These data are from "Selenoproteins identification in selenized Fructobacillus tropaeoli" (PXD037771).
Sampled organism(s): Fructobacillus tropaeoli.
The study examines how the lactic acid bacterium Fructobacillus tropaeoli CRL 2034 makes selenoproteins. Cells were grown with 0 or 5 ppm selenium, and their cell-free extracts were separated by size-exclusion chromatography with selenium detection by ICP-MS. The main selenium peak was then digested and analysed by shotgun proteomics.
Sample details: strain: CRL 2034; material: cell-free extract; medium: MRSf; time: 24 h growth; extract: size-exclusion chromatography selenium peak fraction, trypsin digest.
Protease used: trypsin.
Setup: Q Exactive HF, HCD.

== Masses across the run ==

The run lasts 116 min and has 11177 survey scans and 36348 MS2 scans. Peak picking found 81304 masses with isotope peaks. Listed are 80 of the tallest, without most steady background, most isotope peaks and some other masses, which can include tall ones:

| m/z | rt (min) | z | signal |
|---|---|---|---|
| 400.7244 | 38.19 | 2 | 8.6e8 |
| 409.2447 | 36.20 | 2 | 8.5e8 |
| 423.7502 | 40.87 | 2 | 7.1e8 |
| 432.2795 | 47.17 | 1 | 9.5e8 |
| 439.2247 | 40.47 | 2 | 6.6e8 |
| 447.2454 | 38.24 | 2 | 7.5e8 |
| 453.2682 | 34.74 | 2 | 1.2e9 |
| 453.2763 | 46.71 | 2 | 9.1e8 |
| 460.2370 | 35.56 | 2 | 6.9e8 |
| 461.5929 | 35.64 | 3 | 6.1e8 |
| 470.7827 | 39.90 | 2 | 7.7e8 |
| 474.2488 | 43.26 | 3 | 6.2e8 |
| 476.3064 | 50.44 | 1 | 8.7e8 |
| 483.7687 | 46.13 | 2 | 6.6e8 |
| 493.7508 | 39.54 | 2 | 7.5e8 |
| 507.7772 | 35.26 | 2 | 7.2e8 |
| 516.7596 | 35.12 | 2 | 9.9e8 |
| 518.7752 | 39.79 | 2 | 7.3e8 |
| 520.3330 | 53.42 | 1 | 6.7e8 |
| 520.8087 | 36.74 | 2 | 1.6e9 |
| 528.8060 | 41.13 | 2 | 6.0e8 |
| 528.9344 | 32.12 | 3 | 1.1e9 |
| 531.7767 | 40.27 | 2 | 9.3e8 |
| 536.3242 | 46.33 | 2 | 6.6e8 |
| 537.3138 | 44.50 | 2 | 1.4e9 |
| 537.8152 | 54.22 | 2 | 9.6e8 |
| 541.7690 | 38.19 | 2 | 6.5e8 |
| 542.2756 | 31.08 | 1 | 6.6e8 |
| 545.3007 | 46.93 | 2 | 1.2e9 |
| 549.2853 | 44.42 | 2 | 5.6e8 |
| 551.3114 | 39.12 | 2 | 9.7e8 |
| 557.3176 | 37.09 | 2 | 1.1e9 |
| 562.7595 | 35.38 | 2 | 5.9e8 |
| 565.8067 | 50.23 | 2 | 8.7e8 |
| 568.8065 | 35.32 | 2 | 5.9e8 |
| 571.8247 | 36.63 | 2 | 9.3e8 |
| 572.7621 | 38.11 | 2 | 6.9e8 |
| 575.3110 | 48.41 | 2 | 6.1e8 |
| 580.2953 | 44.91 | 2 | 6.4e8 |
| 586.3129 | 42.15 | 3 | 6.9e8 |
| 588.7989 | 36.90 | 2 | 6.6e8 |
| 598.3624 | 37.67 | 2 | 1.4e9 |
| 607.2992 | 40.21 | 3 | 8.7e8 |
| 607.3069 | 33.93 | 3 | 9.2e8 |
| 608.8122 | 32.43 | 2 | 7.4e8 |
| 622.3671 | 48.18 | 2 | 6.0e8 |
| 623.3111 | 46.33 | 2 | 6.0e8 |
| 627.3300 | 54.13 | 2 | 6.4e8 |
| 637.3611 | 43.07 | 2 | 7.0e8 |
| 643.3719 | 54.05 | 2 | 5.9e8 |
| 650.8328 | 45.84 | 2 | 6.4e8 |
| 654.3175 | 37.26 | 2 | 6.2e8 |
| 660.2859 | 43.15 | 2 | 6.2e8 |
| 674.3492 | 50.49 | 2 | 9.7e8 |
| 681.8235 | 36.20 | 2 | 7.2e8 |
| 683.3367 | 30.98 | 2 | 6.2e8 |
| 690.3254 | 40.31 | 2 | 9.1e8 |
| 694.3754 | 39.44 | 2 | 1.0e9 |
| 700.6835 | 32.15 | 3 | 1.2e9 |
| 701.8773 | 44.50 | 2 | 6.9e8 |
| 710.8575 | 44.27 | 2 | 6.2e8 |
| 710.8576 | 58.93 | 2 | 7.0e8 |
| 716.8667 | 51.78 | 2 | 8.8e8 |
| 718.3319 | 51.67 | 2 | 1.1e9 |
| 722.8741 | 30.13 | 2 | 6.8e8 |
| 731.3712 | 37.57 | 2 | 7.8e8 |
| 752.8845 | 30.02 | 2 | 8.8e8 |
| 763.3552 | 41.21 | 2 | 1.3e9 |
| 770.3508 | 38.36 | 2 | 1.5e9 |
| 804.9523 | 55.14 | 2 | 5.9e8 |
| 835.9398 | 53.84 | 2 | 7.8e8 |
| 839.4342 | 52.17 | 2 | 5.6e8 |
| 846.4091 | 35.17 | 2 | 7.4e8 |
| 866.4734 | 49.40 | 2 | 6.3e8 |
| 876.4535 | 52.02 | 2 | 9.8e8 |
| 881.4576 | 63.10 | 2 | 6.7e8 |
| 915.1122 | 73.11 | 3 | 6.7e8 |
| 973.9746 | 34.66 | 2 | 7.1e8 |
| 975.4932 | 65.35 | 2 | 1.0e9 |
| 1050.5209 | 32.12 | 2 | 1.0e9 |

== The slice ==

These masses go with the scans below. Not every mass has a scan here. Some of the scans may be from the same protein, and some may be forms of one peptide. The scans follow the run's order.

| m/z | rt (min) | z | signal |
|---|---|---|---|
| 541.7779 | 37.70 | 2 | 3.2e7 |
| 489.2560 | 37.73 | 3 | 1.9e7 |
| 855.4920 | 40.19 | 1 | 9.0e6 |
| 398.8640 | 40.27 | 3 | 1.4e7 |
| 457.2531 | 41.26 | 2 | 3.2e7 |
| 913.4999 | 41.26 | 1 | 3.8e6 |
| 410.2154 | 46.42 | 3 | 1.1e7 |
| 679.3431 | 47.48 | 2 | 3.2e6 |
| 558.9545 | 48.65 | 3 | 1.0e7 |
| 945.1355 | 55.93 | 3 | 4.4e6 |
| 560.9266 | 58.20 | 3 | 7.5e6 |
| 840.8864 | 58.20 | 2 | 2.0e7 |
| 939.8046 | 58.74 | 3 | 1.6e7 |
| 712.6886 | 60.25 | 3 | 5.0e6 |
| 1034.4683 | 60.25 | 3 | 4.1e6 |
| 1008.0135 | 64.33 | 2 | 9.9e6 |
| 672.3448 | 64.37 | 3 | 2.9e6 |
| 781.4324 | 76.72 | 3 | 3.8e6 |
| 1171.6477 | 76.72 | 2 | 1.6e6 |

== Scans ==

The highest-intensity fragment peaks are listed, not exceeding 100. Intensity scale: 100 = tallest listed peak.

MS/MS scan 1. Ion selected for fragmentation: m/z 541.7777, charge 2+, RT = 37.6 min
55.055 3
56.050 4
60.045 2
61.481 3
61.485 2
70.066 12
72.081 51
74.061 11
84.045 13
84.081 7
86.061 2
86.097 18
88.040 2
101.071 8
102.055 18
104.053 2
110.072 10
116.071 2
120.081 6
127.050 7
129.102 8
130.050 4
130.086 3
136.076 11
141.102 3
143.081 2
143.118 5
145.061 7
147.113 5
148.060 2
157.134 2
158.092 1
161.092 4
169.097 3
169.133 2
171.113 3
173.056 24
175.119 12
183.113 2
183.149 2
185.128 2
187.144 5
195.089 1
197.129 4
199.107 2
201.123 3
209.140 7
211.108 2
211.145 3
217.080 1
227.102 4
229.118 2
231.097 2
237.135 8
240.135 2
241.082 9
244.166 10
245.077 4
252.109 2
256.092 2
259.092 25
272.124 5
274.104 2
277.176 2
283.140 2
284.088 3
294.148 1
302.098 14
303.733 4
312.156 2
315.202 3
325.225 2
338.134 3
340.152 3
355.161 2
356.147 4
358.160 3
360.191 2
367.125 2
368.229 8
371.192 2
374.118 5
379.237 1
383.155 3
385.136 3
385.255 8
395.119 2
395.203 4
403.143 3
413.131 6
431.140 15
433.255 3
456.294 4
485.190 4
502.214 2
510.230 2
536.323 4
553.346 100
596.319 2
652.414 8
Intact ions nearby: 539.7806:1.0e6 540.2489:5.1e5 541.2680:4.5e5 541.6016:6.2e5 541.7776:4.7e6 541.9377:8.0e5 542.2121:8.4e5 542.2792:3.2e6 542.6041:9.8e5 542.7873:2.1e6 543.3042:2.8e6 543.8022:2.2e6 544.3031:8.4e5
Peptide matches:
* GDEEVPAPLR | confident
Source protein: UvrABC system protein A (uvrA, A0ABN9YX64)
Ions assigned:
70.066	imm. P
72.081	imm. V
84.045	imm. E-H2O
86.097	imm. L/I
88.040	imm. D
102.055	imm. E
141.102	internal PA-CO
145.061	a(2)
158.092	y(1)-NH3
169.097	internal PA
169.133	internal VP-CO
173.056	b(2)
175.119	y(1)
183.149	internal PL-CO
197.129	internal VP
201.123	internal EV-CO
211.108	internal EV-H2O
211.145	internal PL
217.080	internal DE-CO
229.118	internal EV
231.097	internal EE-CO
241.082	internal EE-H2O
245.077	internal DE
259.092	internal EE
274.104	a(3)
277.176	y(5)^2+
284.088	b(3)-H2O
302.098	b(3)
340.152	internal EEV-H2O
358.160	internal EEV
368.229	y(3)-NH3
374.118	internal DEE
379.237	internal PAPL
385.255	y(3)
403.143	a(4)
413.131	b(4)-H2O
431.140	b(4)
456.294	y(4)
536.323	y(5)-NH3
553.346	y(5)
652.414	y(6)

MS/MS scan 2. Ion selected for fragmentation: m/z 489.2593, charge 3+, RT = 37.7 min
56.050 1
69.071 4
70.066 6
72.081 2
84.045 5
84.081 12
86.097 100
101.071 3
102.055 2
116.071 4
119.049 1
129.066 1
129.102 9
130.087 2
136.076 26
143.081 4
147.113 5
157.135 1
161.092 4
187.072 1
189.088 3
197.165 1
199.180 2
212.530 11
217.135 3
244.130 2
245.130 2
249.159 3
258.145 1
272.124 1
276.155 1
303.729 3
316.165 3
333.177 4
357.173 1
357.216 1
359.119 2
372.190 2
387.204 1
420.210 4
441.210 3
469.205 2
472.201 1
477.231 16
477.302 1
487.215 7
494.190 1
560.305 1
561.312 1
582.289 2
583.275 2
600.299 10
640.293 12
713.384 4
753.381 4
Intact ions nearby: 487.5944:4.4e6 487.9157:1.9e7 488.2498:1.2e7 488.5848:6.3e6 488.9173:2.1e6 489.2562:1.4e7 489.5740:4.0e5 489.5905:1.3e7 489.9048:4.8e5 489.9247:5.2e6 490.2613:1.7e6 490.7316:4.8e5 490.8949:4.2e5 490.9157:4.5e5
Peptide matches:
* KDQDLILYGSGEK | fairly confident
Source protein: UvrABC system protein A (uvrA, A0ABN9YX64)
Ions assigned:
84.045	imm. E-H2O
84.081	imm. K-NH3
86.097	imm. L/I
101.071	imm. Q
102.055	imm. E
129.102	y(1)-H2O
130.087	y(1)-NH3
136.076	imm. Y
147.113	y(1)
187.072	internal GE
244.130	b(2)
258.145	y(2)-H2O
276.155	y(2)
333.177	y(3)
359.119	internal DQD
372.190	b(3)
420.210	y(4)
469.205	b(4)-H2O
472.201	internal DQDL
477.231	y(5)
487.215	b(4)
582.289	b(5)-H2O
583.275	b(5)-NH3
600.299	b(5)
640.293	y(6)
713.384	b(6)
753.381	y(7)

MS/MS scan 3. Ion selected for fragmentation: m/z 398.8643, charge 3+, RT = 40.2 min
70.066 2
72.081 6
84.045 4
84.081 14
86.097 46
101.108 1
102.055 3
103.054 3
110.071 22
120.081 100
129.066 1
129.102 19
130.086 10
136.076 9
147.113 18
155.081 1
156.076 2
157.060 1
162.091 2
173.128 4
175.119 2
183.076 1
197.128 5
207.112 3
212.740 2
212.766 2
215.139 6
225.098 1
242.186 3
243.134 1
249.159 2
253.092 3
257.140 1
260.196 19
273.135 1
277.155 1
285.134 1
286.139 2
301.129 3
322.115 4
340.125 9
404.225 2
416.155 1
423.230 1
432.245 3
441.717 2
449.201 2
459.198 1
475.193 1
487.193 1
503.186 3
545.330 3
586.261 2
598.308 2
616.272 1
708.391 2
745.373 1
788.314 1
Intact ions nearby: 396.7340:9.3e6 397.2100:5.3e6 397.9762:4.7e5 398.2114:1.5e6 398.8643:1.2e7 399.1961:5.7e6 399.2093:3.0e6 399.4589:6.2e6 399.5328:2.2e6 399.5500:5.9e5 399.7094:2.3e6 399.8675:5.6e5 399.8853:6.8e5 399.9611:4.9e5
Peptide matches:
* FSDHYLGDLK | confident
Source protein: UvrABC system protein A (uvrA, A0ABN9YX64)
Ions assigned:
84.081	imm. K-NH3
86.097	imm. L/I
101.108	imm. K
110.071	imm. H
120.081	imm. F
129.102	y(1)-H2O
130.086	y(1)-NH3
136.076	imm. Y
147.113	y(1)
207.112	a(2)
225.098	internal DH-CO
242.186	y(2)-H2O
249.159	internal YL-CO
253.092	internal DH
260.196	y(2)
273.135	internal HY-CO
277.155	internal YL
286.139	internal LGD
301.129	internal HY
322.115	internal SDH-H2O
340.125	internal SDH
416.155	internal DHY
423.230	y(7)^2+
432.245	y(4)
449.201	internal YLGD
459.198	a(4)
487.193	b(4)
503.186	internal SDHY
545.330	y(5)
708.391	y(6)

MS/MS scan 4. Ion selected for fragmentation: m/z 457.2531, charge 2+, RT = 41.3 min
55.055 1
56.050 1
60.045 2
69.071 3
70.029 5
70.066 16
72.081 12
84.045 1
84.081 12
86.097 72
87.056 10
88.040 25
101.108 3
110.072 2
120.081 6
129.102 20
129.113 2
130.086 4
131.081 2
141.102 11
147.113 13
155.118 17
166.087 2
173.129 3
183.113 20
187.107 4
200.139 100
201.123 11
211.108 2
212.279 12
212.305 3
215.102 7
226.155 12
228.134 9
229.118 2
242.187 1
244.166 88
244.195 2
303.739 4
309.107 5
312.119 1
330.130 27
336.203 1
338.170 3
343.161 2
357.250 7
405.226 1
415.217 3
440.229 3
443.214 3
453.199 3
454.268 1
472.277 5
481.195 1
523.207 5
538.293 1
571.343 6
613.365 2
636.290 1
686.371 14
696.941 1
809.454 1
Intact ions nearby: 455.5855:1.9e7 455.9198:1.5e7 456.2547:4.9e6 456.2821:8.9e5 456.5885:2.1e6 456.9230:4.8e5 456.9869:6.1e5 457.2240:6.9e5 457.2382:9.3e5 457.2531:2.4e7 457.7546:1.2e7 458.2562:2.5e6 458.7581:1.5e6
Peptide matches:
* NIDVDIPK | confident
Source protein: UvrABC system protein A (uvrA, A0ABN9YX64)
Ions assigned:
70.066	imm. P
72.081	imm. V
84.081	imm. K-NH3
86.097	imm. L/I
87.056	a(1)
88.040	imm. D
101.108	imm. K
129.102	y(1)-H2O
130.086	y(1)-NH3
147.113	y(1)
187.107	internal DV-CO
200.139	a(2)
201.123	internal ID-CO
211.108	b(2)-NH3
215.102	internal DV
226.155	y(2)-H2O
228.134	b(2)
229.118	internal ID
244.166	y(2)
330.130	internal DVD
343.161	b(3)
357.250	y(3)
443.214	internal IDVD
454.268	y(4)-H2O
472.277	y(4)
571.343	y(5)
686.371	y(6)

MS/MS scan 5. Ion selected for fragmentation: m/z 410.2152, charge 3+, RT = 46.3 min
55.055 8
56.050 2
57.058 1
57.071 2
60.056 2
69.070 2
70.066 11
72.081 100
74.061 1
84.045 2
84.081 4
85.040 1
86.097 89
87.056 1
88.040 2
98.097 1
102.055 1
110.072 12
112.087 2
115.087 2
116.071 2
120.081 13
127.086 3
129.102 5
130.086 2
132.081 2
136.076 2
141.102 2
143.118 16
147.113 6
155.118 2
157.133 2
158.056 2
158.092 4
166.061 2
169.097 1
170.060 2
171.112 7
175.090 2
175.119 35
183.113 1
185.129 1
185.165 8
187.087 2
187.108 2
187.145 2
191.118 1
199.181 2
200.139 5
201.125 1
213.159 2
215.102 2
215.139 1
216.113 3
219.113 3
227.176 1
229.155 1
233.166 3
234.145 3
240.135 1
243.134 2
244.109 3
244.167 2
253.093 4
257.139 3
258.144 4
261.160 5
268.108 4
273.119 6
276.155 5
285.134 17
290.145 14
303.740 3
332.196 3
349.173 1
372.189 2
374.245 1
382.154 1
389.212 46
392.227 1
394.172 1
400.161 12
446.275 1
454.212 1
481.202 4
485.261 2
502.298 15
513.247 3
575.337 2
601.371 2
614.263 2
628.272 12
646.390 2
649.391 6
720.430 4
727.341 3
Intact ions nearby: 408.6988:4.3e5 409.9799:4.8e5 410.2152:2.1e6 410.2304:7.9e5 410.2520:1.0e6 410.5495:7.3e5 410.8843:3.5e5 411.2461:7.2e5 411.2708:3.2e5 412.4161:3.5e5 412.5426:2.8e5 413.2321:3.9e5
Peptide matches:
* FHDIDVLVDR | confident
Source protein: UvrABC system protein A (uvrA, A0ABN9YX64)
Ions assigned:
72.081	imm. V
86.097	imm. L/I
88.040	imm. D
110.072	imm. H
112.087	imm. R-NH3
120.081	imm. F
158.092	y(1)-NH3
175.119	y(1)
185.165	internal VL-CO
187.108	internal DV-CO
213.159	internal VL
215.102	internal DV
253.093	internal HD
257.139	a(2)
273.119	y(2)-NH3
285.134	b(2)
290.145	y(2)
372.189	y(3)-NH3
382.154	b(3)-H2O
389.212	y(3)
400.161	b(3)
481.202	internal HDID
502.298	y(4)
513.247	b(4)
601.371	y(5)
628.272	b(5)
727.341	b(6)

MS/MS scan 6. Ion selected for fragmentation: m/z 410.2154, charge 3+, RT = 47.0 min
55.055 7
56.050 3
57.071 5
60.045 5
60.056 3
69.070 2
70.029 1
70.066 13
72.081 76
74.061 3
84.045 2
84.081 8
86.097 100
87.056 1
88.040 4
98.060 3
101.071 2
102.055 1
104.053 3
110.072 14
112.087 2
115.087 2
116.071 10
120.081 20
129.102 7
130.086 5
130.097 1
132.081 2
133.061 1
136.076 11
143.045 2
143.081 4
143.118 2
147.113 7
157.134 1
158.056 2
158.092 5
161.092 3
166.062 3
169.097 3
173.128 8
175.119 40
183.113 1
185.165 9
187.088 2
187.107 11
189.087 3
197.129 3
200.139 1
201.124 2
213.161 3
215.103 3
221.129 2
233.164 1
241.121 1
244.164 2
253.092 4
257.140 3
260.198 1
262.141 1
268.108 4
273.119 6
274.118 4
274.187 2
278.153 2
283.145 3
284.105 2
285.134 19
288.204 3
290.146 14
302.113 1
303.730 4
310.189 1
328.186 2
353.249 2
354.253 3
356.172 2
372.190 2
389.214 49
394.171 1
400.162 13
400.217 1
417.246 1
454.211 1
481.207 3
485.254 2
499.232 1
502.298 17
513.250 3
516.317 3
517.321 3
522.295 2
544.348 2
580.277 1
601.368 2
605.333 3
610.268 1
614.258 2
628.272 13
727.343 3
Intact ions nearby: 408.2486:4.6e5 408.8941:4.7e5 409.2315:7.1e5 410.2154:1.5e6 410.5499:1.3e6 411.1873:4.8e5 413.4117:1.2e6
Same precursor as scan 5. Shared peaks include scan 5's b(4), b(5), b(6), y(1), y(2), y(3), y(4) and y(5).
Peptide matches:
* FHDIDVLVDR | confident
Source protein: UvrABC system protein A (uvrA, A0ABN9YX64)
Ions assigned:
72.081	imm. V
86.097	imm. L/I
88.040	imm. D
110.072	imm. H
112.087	imm. R-NH3
120.081	imm. F
158.092	y(1)-NH3
175.119	y(1)
185.165	internal VL-CO
187.107	internal DV-CO
213.161	internal VL
215.103	internal DV
253.092	internal HD
257.140	a(2)
273.119	y(2)-NH3
285.134	b(2)
290.146	y(2)
328.186	internal IDV
372.190	y(3)-NH3
389.214	y(3)
400.162	b(3)
481.207	internal HDID
485.254	a(4)
502.298	y(4)
513.250	b(4)
601.368	y(5)
610.268	b(5)-H2O
628.272	b(5)
727.343	b(6)

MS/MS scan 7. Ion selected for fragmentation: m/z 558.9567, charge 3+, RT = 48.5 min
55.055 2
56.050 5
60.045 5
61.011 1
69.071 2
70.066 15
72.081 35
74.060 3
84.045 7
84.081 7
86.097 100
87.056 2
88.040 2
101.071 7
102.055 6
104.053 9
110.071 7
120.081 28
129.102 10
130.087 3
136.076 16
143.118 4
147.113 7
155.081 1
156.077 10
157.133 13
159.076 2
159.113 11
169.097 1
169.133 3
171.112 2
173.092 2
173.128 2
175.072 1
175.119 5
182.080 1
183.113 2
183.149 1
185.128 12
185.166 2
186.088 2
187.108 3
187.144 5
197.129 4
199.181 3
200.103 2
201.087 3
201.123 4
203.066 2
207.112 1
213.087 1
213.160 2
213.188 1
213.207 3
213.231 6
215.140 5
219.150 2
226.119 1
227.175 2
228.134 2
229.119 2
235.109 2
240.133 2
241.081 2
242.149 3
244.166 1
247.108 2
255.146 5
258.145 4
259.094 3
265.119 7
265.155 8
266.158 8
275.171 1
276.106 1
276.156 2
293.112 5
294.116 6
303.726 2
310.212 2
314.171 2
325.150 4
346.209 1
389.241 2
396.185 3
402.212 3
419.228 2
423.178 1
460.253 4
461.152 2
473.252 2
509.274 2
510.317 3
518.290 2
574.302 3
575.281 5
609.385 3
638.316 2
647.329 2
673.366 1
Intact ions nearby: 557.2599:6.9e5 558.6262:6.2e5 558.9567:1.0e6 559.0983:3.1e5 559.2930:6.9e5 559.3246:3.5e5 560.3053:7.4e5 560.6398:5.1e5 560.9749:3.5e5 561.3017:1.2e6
Peptide matches:
* ILHSIDQMVEYAQK | fairly confident
Source protein: UvrABC system protein A (uvrA, A0ABN9YX64)
Ions assigned:
60.045	imm. S
72.081	imm. V
74.060	y(1)^2+
84.045	imm. E-H2O
84.081	imm. K-NH3
86.097	imm. L/I
88.040	imm. D
101.071	imm. Q
102.055	imm. E
104.053	imm. M
110.071	imm. H
129.102	y(1)-H2O
130.087	y(1)-NH3
136.076	imm. Y
147.113	y(1)
199.181	a(2)
227.175	b(2)
258.145	y(2)-NH3
275.171	y(2)
346.209	y(3)
509.274	y(4)
575.281	b(10)-NH3^2+
638.316	y(5)

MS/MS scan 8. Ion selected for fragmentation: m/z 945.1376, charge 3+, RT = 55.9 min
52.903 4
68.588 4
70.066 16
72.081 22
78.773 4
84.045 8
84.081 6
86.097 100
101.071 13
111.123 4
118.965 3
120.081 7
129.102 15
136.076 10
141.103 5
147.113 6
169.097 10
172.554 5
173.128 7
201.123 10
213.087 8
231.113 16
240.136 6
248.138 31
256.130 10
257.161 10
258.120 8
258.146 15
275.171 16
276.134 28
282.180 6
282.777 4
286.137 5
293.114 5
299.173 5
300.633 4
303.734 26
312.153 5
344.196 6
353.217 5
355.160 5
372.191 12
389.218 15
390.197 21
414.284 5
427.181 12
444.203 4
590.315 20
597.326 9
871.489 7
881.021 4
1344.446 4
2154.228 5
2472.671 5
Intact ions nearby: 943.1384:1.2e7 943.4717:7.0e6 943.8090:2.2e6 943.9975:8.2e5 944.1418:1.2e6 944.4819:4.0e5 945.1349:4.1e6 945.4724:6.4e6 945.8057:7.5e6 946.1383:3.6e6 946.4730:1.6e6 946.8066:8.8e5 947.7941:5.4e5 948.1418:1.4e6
Peptide matches:
* QFLGQM[+15.9949]DKPDVDSIDGLSPAISIDQK | fairly confident
Source protein: UvrABC system protein A (uvrA, A0ABN9YX64)
Ions assigned:
70.066	imm. P
72.081	imm. V
84.045	imm. Q-NH3
84.081	imm. K-NH3
86.097	imm. L/I
101.071	a(1)
120.081	imm. F
129.102	y(1)-H2O
141.103	internal PA-CO
147.113	y(1)
169.097	internal PA
173.128	internal SI-CO
201.123	internal SI
213.087	internal PD
248.138	a(2)
256.130	internal SPA
257.161	y(2)-H2O
258.120	b(2)-H2O
258.146	y(2)-NH3
275.171	y(2)
276.134	b(2)
282.180	internal PAI
286.137	internal IDG
299.173	internal LGQ
312.153	internal PDV
372.191	b(3)-NH3
389.218	b(3)
390.197	y(3)
427.181	internal PDVD
590.315	y(5)
597.326	internal PAISID
871.489	y(8)

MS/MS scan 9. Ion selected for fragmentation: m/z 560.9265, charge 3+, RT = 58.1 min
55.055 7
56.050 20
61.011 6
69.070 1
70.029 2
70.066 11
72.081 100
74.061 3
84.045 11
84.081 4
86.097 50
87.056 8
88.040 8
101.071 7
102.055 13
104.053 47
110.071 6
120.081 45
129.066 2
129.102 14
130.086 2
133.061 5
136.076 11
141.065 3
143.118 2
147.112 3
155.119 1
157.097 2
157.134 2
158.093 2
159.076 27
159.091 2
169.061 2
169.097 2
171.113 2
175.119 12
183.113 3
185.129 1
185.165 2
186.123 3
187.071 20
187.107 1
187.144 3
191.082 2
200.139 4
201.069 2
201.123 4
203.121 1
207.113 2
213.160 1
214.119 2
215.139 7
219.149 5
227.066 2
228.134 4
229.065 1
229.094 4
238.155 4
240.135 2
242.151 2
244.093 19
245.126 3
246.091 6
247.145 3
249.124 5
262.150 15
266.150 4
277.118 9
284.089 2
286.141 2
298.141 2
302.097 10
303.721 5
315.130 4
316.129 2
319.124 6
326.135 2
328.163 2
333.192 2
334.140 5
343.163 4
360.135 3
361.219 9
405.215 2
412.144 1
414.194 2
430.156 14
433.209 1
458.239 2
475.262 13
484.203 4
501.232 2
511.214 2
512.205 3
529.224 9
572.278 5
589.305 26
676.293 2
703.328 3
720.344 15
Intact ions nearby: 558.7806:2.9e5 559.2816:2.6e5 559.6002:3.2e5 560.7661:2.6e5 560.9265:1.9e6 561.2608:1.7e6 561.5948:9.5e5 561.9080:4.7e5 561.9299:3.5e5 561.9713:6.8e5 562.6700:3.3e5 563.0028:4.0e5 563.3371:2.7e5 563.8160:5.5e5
Peptide matches:
* DADQVFEGVMNNVSR | confident
Source protein: UvrABC system protein A (uvrA, A0ABN9YX64)
Ions assigned:
72.081	imm. V
84.045	imm. E-H2O
87.056	imm. N
88.040	a(1)
101.071	imm. Q
102.055	imm. E
104.053	imm. M
120.081	imm. F
129.102	internal GV-CO
157.097	internal GV
158.093	y(1)-NH3
159.076	a(2)
169.061	b(2)-H2O
169.097	internal VS-H2O
175.119	y(1)
186.123	internal NV-CO
187.071	b(2)
187.107	internal VS
200.139	internal QV-CO
214.119	internal NV
219.149	internal VF-CO
228.134	internal QV
229.094	internal NN
244.093	internal DQ
245.126	y(2)-NH3
246.091	internal MN
247.145	internal VF
249.124	internal FE-CO
262.150	y(2)
277.118	internal FE
284.089	b(3)-H2O
286.141	internal EGV
302.097	b(3)
315.130	internal ADQ
316.129	internal FEG-H2O
328.163	internal NNV
334.140	internal FEG
343.163	internal DQV
360.135	internal MNN
361.219	y(3)
412.144	b(4)-H2O
430.156	b(4)
433.209	internal VFEG
458.239	y(4)-NH3
475.262	y(4)
501.232	a(5)
511.214	b(5)-H2O
529.224	b(5)
572.278	y(5)-NH3
589.305	y(5)
676.293	b(6)
720.344	y(6)

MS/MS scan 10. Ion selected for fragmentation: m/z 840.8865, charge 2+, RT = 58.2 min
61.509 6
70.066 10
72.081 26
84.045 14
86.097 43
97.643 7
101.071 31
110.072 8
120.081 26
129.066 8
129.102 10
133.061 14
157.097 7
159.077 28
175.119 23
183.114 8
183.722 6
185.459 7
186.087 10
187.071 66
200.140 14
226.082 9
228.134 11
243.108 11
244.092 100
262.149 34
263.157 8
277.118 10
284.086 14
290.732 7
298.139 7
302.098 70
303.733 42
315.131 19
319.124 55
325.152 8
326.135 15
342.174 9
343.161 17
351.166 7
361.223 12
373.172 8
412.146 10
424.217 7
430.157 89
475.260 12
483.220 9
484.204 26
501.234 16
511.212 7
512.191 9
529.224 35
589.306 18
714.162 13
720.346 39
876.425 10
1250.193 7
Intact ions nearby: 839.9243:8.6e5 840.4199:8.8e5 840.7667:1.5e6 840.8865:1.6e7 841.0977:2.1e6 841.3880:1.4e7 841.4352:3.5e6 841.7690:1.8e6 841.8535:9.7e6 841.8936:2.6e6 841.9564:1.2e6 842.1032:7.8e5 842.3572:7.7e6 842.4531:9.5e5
The same neutral mass as scan 9, at another charge and at about the same time. Shared peaks include that scan's b(4), b(5), y(1), y(2), y(3), y(4), y(5) and y(6).
Peptide matches:
* DADQVFEGVMNNVSR | confident
Source protein: UvrABC system protein A (uvrA, A0ABN9YX64)
Ions assigned:
72.081	imm. V
84.045	imm. E-H2O
101.071	imm. Q
120.081	imm. F
129.102	internal GV-CO
157.097	internal GV
159.077	a(2)
175.119	y(1)
187.071	b(2)
200.140	internal QV-CO
228.134	internal QV
244.092	internal DQ
262.149	y(2)
277.118	internal FE
284.086	b(3)-H2O
302.098	b(3)
315.131	internal ADQ
343.161	internal DQV
361.223	y(3)
412.146	b(4)-H2O
430.157	b(4)
475.260	y(4)
511.212	b(5)-H2O
529.224	b(5)
589.306	y(5)
720.346	y(6)
876.425	y(8)

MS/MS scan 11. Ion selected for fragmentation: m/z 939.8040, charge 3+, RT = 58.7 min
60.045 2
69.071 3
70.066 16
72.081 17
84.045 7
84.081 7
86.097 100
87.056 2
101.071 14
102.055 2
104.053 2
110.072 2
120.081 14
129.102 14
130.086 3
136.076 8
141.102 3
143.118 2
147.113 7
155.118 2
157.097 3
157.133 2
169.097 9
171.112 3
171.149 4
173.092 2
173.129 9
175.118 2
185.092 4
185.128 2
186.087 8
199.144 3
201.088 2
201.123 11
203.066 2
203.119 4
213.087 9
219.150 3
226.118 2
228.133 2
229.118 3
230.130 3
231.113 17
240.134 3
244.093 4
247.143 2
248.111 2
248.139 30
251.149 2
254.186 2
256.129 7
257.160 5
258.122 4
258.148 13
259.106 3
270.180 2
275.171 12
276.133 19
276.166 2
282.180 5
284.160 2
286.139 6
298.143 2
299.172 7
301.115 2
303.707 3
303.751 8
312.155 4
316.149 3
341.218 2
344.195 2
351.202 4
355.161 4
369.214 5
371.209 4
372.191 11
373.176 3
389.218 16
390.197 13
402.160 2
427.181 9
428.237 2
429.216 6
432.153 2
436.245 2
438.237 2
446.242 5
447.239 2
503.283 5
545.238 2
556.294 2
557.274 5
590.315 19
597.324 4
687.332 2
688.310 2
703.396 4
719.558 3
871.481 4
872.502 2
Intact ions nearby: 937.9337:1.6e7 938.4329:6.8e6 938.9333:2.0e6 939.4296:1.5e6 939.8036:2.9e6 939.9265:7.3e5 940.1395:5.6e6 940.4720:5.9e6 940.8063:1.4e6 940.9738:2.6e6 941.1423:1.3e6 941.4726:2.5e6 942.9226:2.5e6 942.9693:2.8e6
Compared with scan 8, this peptide measures about 16.00 Da lighter. Recurring here: scan 8's b(2), b(3), y(1), y(2), y(3), y(5) and y(8).
Peptide matches:
* QFLGQMDKPDVDSIDGLSPAISIDQK | fairly confident
Source protein: UvrABC system protein A (uvrA, A0ABN9YX64)
Ions assigned:
60.045	imm. S
70.066	imm. P
72.081	imm. V
84.045	imm. Q-NH3
84.081	imm. K-NH3
86.097	imm. L/I
101.071	a(1)
104.053	imm. M
120.081	imm. F
129.102	y(1)-H2O
130.086	y(1)-NH3
141.102	internal PA-CO
143.118	internal LG-CO
147.113	y(1)
157.097	internal SP-CO
157.133	internal AI-CO
169.097	internal PA
171.112	internal LG
173.129	internal SI-CO
185.092	internal SP
185.128	internal AI
186.087	internal GQ
201.123	internal SI
203.066	internal DS
213.087	internal PD
229.118	internal ID
244.093	internal DQ
248.139	a(2)
256.129	internal SPA
257.160	y(2)-H2O
258.122	b(2)-H2O
258.148	y(2)-NH3
259.106	b(2)-NH3
275.171	y(2)
276.133	b(2)
282.180	internal PAI
286.139	internal IDG
299.172	internal LGQ
312.155	internal PDV
316.149	internal DSI
369.214	internal LSPA
371.209	b(3)-H2O
372.191	b(3)-NH3
373.176	y(3)-NH3
389.218	b(3)
390.197	y(3)
427.181	internal PDVD
429.216	b(4)-NH3
432.153	internal GQMD
436.245	y(8)^2+
446.242	b(4)
503.283	y(4)
556.294	b(5)-H2O
557.274	b(5)-NH3
590.315	y(5)
597.324	internal PAISID
687.332	b(6)-H2O
688.310	b(6)-NH3
703.396	y(6)
871.481	y(8)

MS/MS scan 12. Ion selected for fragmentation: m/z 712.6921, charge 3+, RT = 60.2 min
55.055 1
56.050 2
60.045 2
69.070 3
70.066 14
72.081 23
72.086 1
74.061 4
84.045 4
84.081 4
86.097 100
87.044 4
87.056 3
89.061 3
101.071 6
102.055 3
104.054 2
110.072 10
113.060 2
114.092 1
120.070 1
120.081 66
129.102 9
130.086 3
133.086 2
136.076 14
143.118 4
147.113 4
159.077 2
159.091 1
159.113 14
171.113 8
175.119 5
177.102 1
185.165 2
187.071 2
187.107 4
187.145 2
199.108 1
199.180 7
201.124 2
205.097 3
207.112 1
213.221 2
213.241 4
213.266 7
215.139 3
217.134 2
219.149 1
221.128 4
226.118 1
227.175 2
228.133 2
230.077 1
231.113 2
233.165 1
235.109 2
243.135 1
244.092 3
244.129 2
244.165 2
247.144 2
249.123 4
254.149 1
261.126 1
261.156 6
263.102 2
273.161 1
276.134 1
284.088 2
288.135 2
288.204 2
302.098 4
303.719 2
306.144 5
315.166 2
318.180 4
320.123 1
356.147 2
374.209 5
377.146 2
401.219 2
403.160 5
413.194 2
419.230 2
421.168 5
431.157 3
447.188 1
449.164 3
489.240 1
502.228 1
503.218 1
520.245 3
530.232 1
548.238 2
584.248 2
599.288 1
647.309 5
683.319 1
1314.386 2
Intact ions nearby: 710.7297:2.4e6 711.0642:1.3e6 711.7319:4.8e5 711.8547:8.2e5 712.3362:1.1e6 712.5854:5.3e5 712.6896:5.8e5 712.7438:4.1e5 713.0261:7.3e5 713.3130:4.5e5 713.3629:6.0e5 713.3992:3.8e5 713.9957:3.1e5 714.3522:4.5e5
Peptide matches:
* IGFTPFSDHVFQLGTDAQR | fairly confident
Source protein: Ribosomal protein S18 acetylase RimI and related acetyltransferases (RimI) (R53137_KAKDMLNK_01457, A0ABN9Z266)
Ions assigned:
60.045	imm. S
70.066	imm. P
72.081	imm. V
74.061	imm. T
84.045	imm. Q-NH3
86.097	imm. L/I
101.071	imm. Q
110.072	imm. H
120.081	imm. F
143.118	a(2)
159.077	internal GT
171.113	b(2)
175.119	y(1)
177.102	internal GF-CO
187.071	internal DA
199.108	internal TP
205.097	internal GF
207.112	internal FS-CO
219.149	internal VF-CO
221.128	internal FT-CO
231.113	internal FT-H2O
235.109	internal FS
247.144	internal VF
249.123	internal FT
276.134	internal FQ
288.135	internal GFT-H2O
306.144	internal GFT
318.180	b(3)
374.209	y(3)
401.219	b(4)-H2O
419.230	b(4)
447.188	internal PFSD
489.240	y(4)
584.248	internal PFSDH
647.309	y(6)

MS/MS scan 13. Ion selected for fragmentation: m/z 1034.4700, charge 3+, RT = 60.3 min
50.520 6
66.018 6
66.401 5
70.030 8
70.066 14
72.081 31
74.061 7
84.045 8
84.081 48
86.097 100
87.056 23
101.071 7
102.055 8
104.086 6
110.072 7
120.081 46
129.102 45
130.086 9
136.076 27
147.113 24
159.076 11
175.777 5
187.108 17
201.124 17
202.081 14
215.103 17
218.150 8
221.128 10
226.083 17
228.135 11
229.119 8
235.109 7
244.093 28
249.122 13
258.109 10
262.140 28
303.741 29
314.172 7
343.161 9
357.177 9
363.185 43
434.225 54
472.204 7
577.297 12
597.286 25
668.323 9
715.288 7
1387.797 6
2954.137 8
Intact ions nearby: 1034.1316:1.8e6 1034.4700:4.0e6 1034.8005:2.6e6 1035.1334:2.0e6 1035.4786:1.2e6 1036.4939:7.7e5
Peptide matches:
* KTFAETFADDNSAADLNEYLDTAYATDK isolated at M+1 | fairly confident
Source protein: Ribosomal protein S18 acetylase RimI and related acetyltransferases (RimI) (R53137_KAKDMLNK_01457, A0ABN9Z266)
Ions assigned:
74.061	y(1)^2+
84.045	imm. E-H2O
84.081	imm. K-NH3
86.097	imm. L/I
87.056	imm. N
102.055	imm. E
120.081	imm. F
129.102	y(1)-H2O
130.086	y(1)-NH3
136.076	imm. Y
147.113	y(1)
159.076	internal SA
201.124	internal DL-CO
202.081	internal NS
221.128	internal TF-CO
226.083	internal NE-H2O
228.135	internal LN
229.119	internal DL
235.109	internal AY
244.093	internal NE
249.122	internal TF
258.109	internal AAD
262.140	y(2)
343.161	internal DLN
357.177	internal LNE
363.185	y(3)
434.225	y(4)
472.204	internal DLNE
577.297	b(5)
597.286	y(5)
668.323	y(6)

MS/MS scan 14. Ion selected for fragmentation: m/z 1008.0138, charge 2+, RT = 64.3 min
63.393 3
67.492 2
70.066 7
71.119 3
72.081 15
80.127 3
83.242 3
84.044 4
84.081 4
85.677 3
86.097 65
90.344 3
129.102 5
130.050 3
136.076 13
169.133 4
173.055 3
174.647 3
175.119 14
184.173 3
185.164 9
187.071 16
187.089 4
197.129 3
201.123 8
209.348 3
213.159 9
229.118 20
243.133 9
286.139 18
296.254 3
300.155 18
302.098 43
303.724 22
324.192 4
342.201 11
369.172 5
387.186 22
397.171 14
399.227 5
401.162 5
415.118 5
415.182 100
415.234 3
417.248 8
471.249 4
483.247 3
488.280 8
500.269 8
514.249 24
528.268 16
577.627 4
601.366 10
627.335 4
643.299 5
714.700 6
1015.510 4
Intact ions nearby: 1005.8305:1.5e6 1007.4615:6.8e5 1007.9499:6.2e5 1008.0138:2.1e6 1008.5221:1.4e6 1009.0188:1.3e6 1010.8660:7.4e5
Peptide matches:
* IDGEIVELDTVDDLALER | confident
Source protein: UvrABC system protein A (uvrA, A0ABN9YX64)
Ions assigned:
72.081	imm. V
84.044	imm. E-H2O
86.097	imm. L/I
173.055	internal DG
175.119	y(1)
185.164	internal IV-CO
187.071	internal GE
201.123	a(2)
213.159	internal IV
229.118	b(2)
243.133	internal EI
286.139	b(3)
300.155	internal GEI
302.098	internal DGE
324.192	internal EIV-H2O
342.201	internal EIV
387.186	a(4)
397.171	b(4)-H2O
399.227	internal GEIV
415.182	b(4)
417.248	y(3)
488.280	y(4)
500.269	a(5)
528.268	b(5)
601.366	y(5)
627.335	b(6)

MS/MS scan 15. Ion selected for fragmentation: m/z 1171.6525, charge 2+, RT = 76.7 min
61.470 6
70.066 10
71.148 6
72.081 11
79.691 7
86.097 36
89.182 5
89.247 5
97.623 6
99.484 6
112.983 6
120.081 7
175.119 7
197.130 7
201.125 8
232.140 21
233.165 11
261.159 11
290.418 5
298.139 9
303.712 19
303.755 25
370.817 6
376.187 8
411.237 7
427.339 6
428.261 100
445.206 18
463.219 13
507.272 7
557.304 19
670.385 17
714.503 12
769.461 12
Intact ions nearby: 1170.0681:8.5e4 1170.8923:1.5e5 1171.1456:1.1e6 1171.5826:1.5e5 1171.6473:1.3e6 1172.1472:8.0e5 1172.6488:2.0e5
Peptide matches:
* LFDSIEAATNLAGGLVVLEPVGR isolated at M+1 | fairly confident
Source protein: UvrABC system protein A (uvrA, A0ABN9YX64)
Ions assigned:
70.066	imm. P
72.081	imm. V
86.097	imm. L/I
120.081	imm. F
175.119	y(1)
197.130	internal PV
201.125	internal SI
232.140	y(2)
233.165	a(2)
261.159	b(2)
376.187	b(3)
411.237	y(4)-NH3
428.261	y(4)
445.206	b(4)-H2O
463.219	b(4)
557.304	y(5)
670.385	y(6)
769.461	y(7)

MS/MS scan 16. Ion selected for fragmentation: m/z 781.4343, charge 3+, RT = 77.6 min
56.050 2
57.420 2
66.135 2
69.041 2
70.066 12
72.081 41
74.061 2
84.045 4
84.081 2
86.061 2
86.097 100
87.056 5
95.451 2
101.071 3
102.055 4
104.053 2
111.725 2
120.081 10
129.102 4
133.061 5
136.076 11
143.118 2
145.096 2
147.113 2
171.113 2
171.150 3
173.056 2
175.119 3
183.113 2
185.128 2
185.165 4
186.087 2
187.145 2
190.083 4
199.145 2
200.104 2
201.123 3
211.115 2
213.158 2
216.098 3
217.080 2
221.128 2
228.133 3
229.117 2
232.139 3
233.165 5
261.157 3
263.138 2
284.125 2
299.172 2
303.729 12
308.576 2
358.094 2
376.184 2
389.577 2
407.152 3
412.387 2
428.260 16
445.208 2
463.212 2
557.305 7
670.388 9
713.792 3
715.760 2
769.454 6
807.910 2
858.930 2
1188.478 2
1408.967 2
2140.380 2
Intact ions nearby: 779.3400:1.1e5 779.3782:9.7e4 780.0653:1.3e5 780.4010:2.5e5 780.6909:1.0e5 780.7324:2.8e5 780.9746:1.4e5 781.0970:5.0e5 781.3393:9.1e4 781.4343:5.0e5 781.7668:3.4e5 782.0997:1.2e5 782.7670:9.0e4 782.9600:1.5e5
Peptide matches:
* LFDSIEAATNLAGGLVVLEPVGR isolated at M+1 | fairly confident
Source protein: UvrABC system protein A (uvrA, A0ABN9YX64)
Ions assigned:
70.066	imm. P
72.081	imm. V
74.061	imm. T
84.045	imm. E-H2O
86.097	imm. L/I
87.056	imm. N
102.055	imm. E
120.081	imm. F
143.118	internal GL-CO
171.113	internal GL
171.150	internal VV-CO
175.119	y(1)
183.113	internal SI-H2O
185.128	internal LA
185.165	internal LV-CO
186.087	internal AGG
199.145	internal VV
201.123	internal SI
213.158	internal LV
216.098	internal TN
228.133	internal NL
232.139	y(2)
233.165	a(2)
261.157	b(2)
299.172	internal NLA
376.184	b(3)
428.260	y(4)
445.208	b(4)-H2O
463.212	b(4)
557.305	y(5)
670.388	y(6)
769.454	y(7)

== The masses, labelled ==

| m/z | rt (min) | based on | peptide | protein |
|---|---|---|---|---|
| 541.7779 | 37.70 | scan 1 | GDEEVPAPLR | uvrA |
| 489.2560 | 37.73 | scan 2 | KDQDLILYGSGEK | uvrA |
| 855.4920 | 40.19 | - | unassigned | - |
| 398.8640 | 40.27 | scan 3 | FSDHYLGDLK | uvrA |
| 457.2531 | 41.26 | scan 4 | NIDVDIPK | uvrA |
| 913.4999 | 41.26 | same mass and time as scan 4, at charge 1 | NIDVDIPK | uvrA |
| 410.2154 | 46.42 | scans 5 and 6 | FHDIDVLVDR | uvrA |
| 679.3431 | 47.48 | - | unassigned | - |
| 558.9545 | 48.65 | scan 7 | ILHSIDQMVEYAQK | uvrA |
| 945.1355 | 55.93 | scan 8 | QFLGQM[+15.9949]DKPDVDSIDGLSPAISIDQK | uvrA |
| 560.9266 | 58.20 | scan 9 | DADQVFEGVMNNVSR | uvrA |
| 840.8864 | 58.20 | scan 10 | DADQVFEGVMNNVSR | uvrA |
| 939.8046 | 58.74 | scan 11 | QFLGQMDKPDVDSIDGLSPAISIDQK | uvrA |
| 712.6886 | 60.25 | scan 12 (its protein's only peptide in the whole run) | IGFTPFSDHVFQLGTDAQR | Ribosomal protein S18 acetylase RimI and related acetyltransferases (RimI) (A0ABN9Z266) (rests on one peptide) |
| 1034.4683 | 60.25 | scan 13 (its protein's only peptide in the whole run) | KTFAETFADDNSAADLNEYLDTAYATDK isolated at M+1 | Ribosomal protein S18 acetylase RimI and related acetyltransferases (RimI) (A0ABN9Z266) (rests on one peptide) |
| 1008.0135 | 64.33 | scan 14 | IDGEIVELDTVDDLALER | uvrA |
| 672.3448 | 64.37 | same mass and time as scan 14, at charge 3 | IDGEIVELDTVDDLALER | uvrA |
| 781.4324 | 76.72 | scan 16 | LFDSIEAATNLAGGLVVLEPVGR isolated at M+1 | uvrA |
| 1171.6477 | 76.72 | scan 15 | LFDSIEAATNLAGGLVVLEPVGR isolated at M+1 | uvrA |

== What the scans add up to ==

- Scans 1, 2, 3, 4, 5, 6, 7, 8, 9, 10, 11, 14, 15 and 16: 10 peptides of UvrABC system protein A (uvrA, A0ABN9YX64). These scans cover residues 18-25, 65-90, 129-142, 181-198, 201-210, 221-263, 350-362 and 377-391 of its 962 residues.
- Scans 12 and 13: 2 peptides of Ribosomal protein S18 acetylase RimI and related acetyltransferases (RimI) (R53137_KAKDMLNK_01457, A0ABN9Z266). These scans cover residues 21-48 and 144-162 of its 171 residues.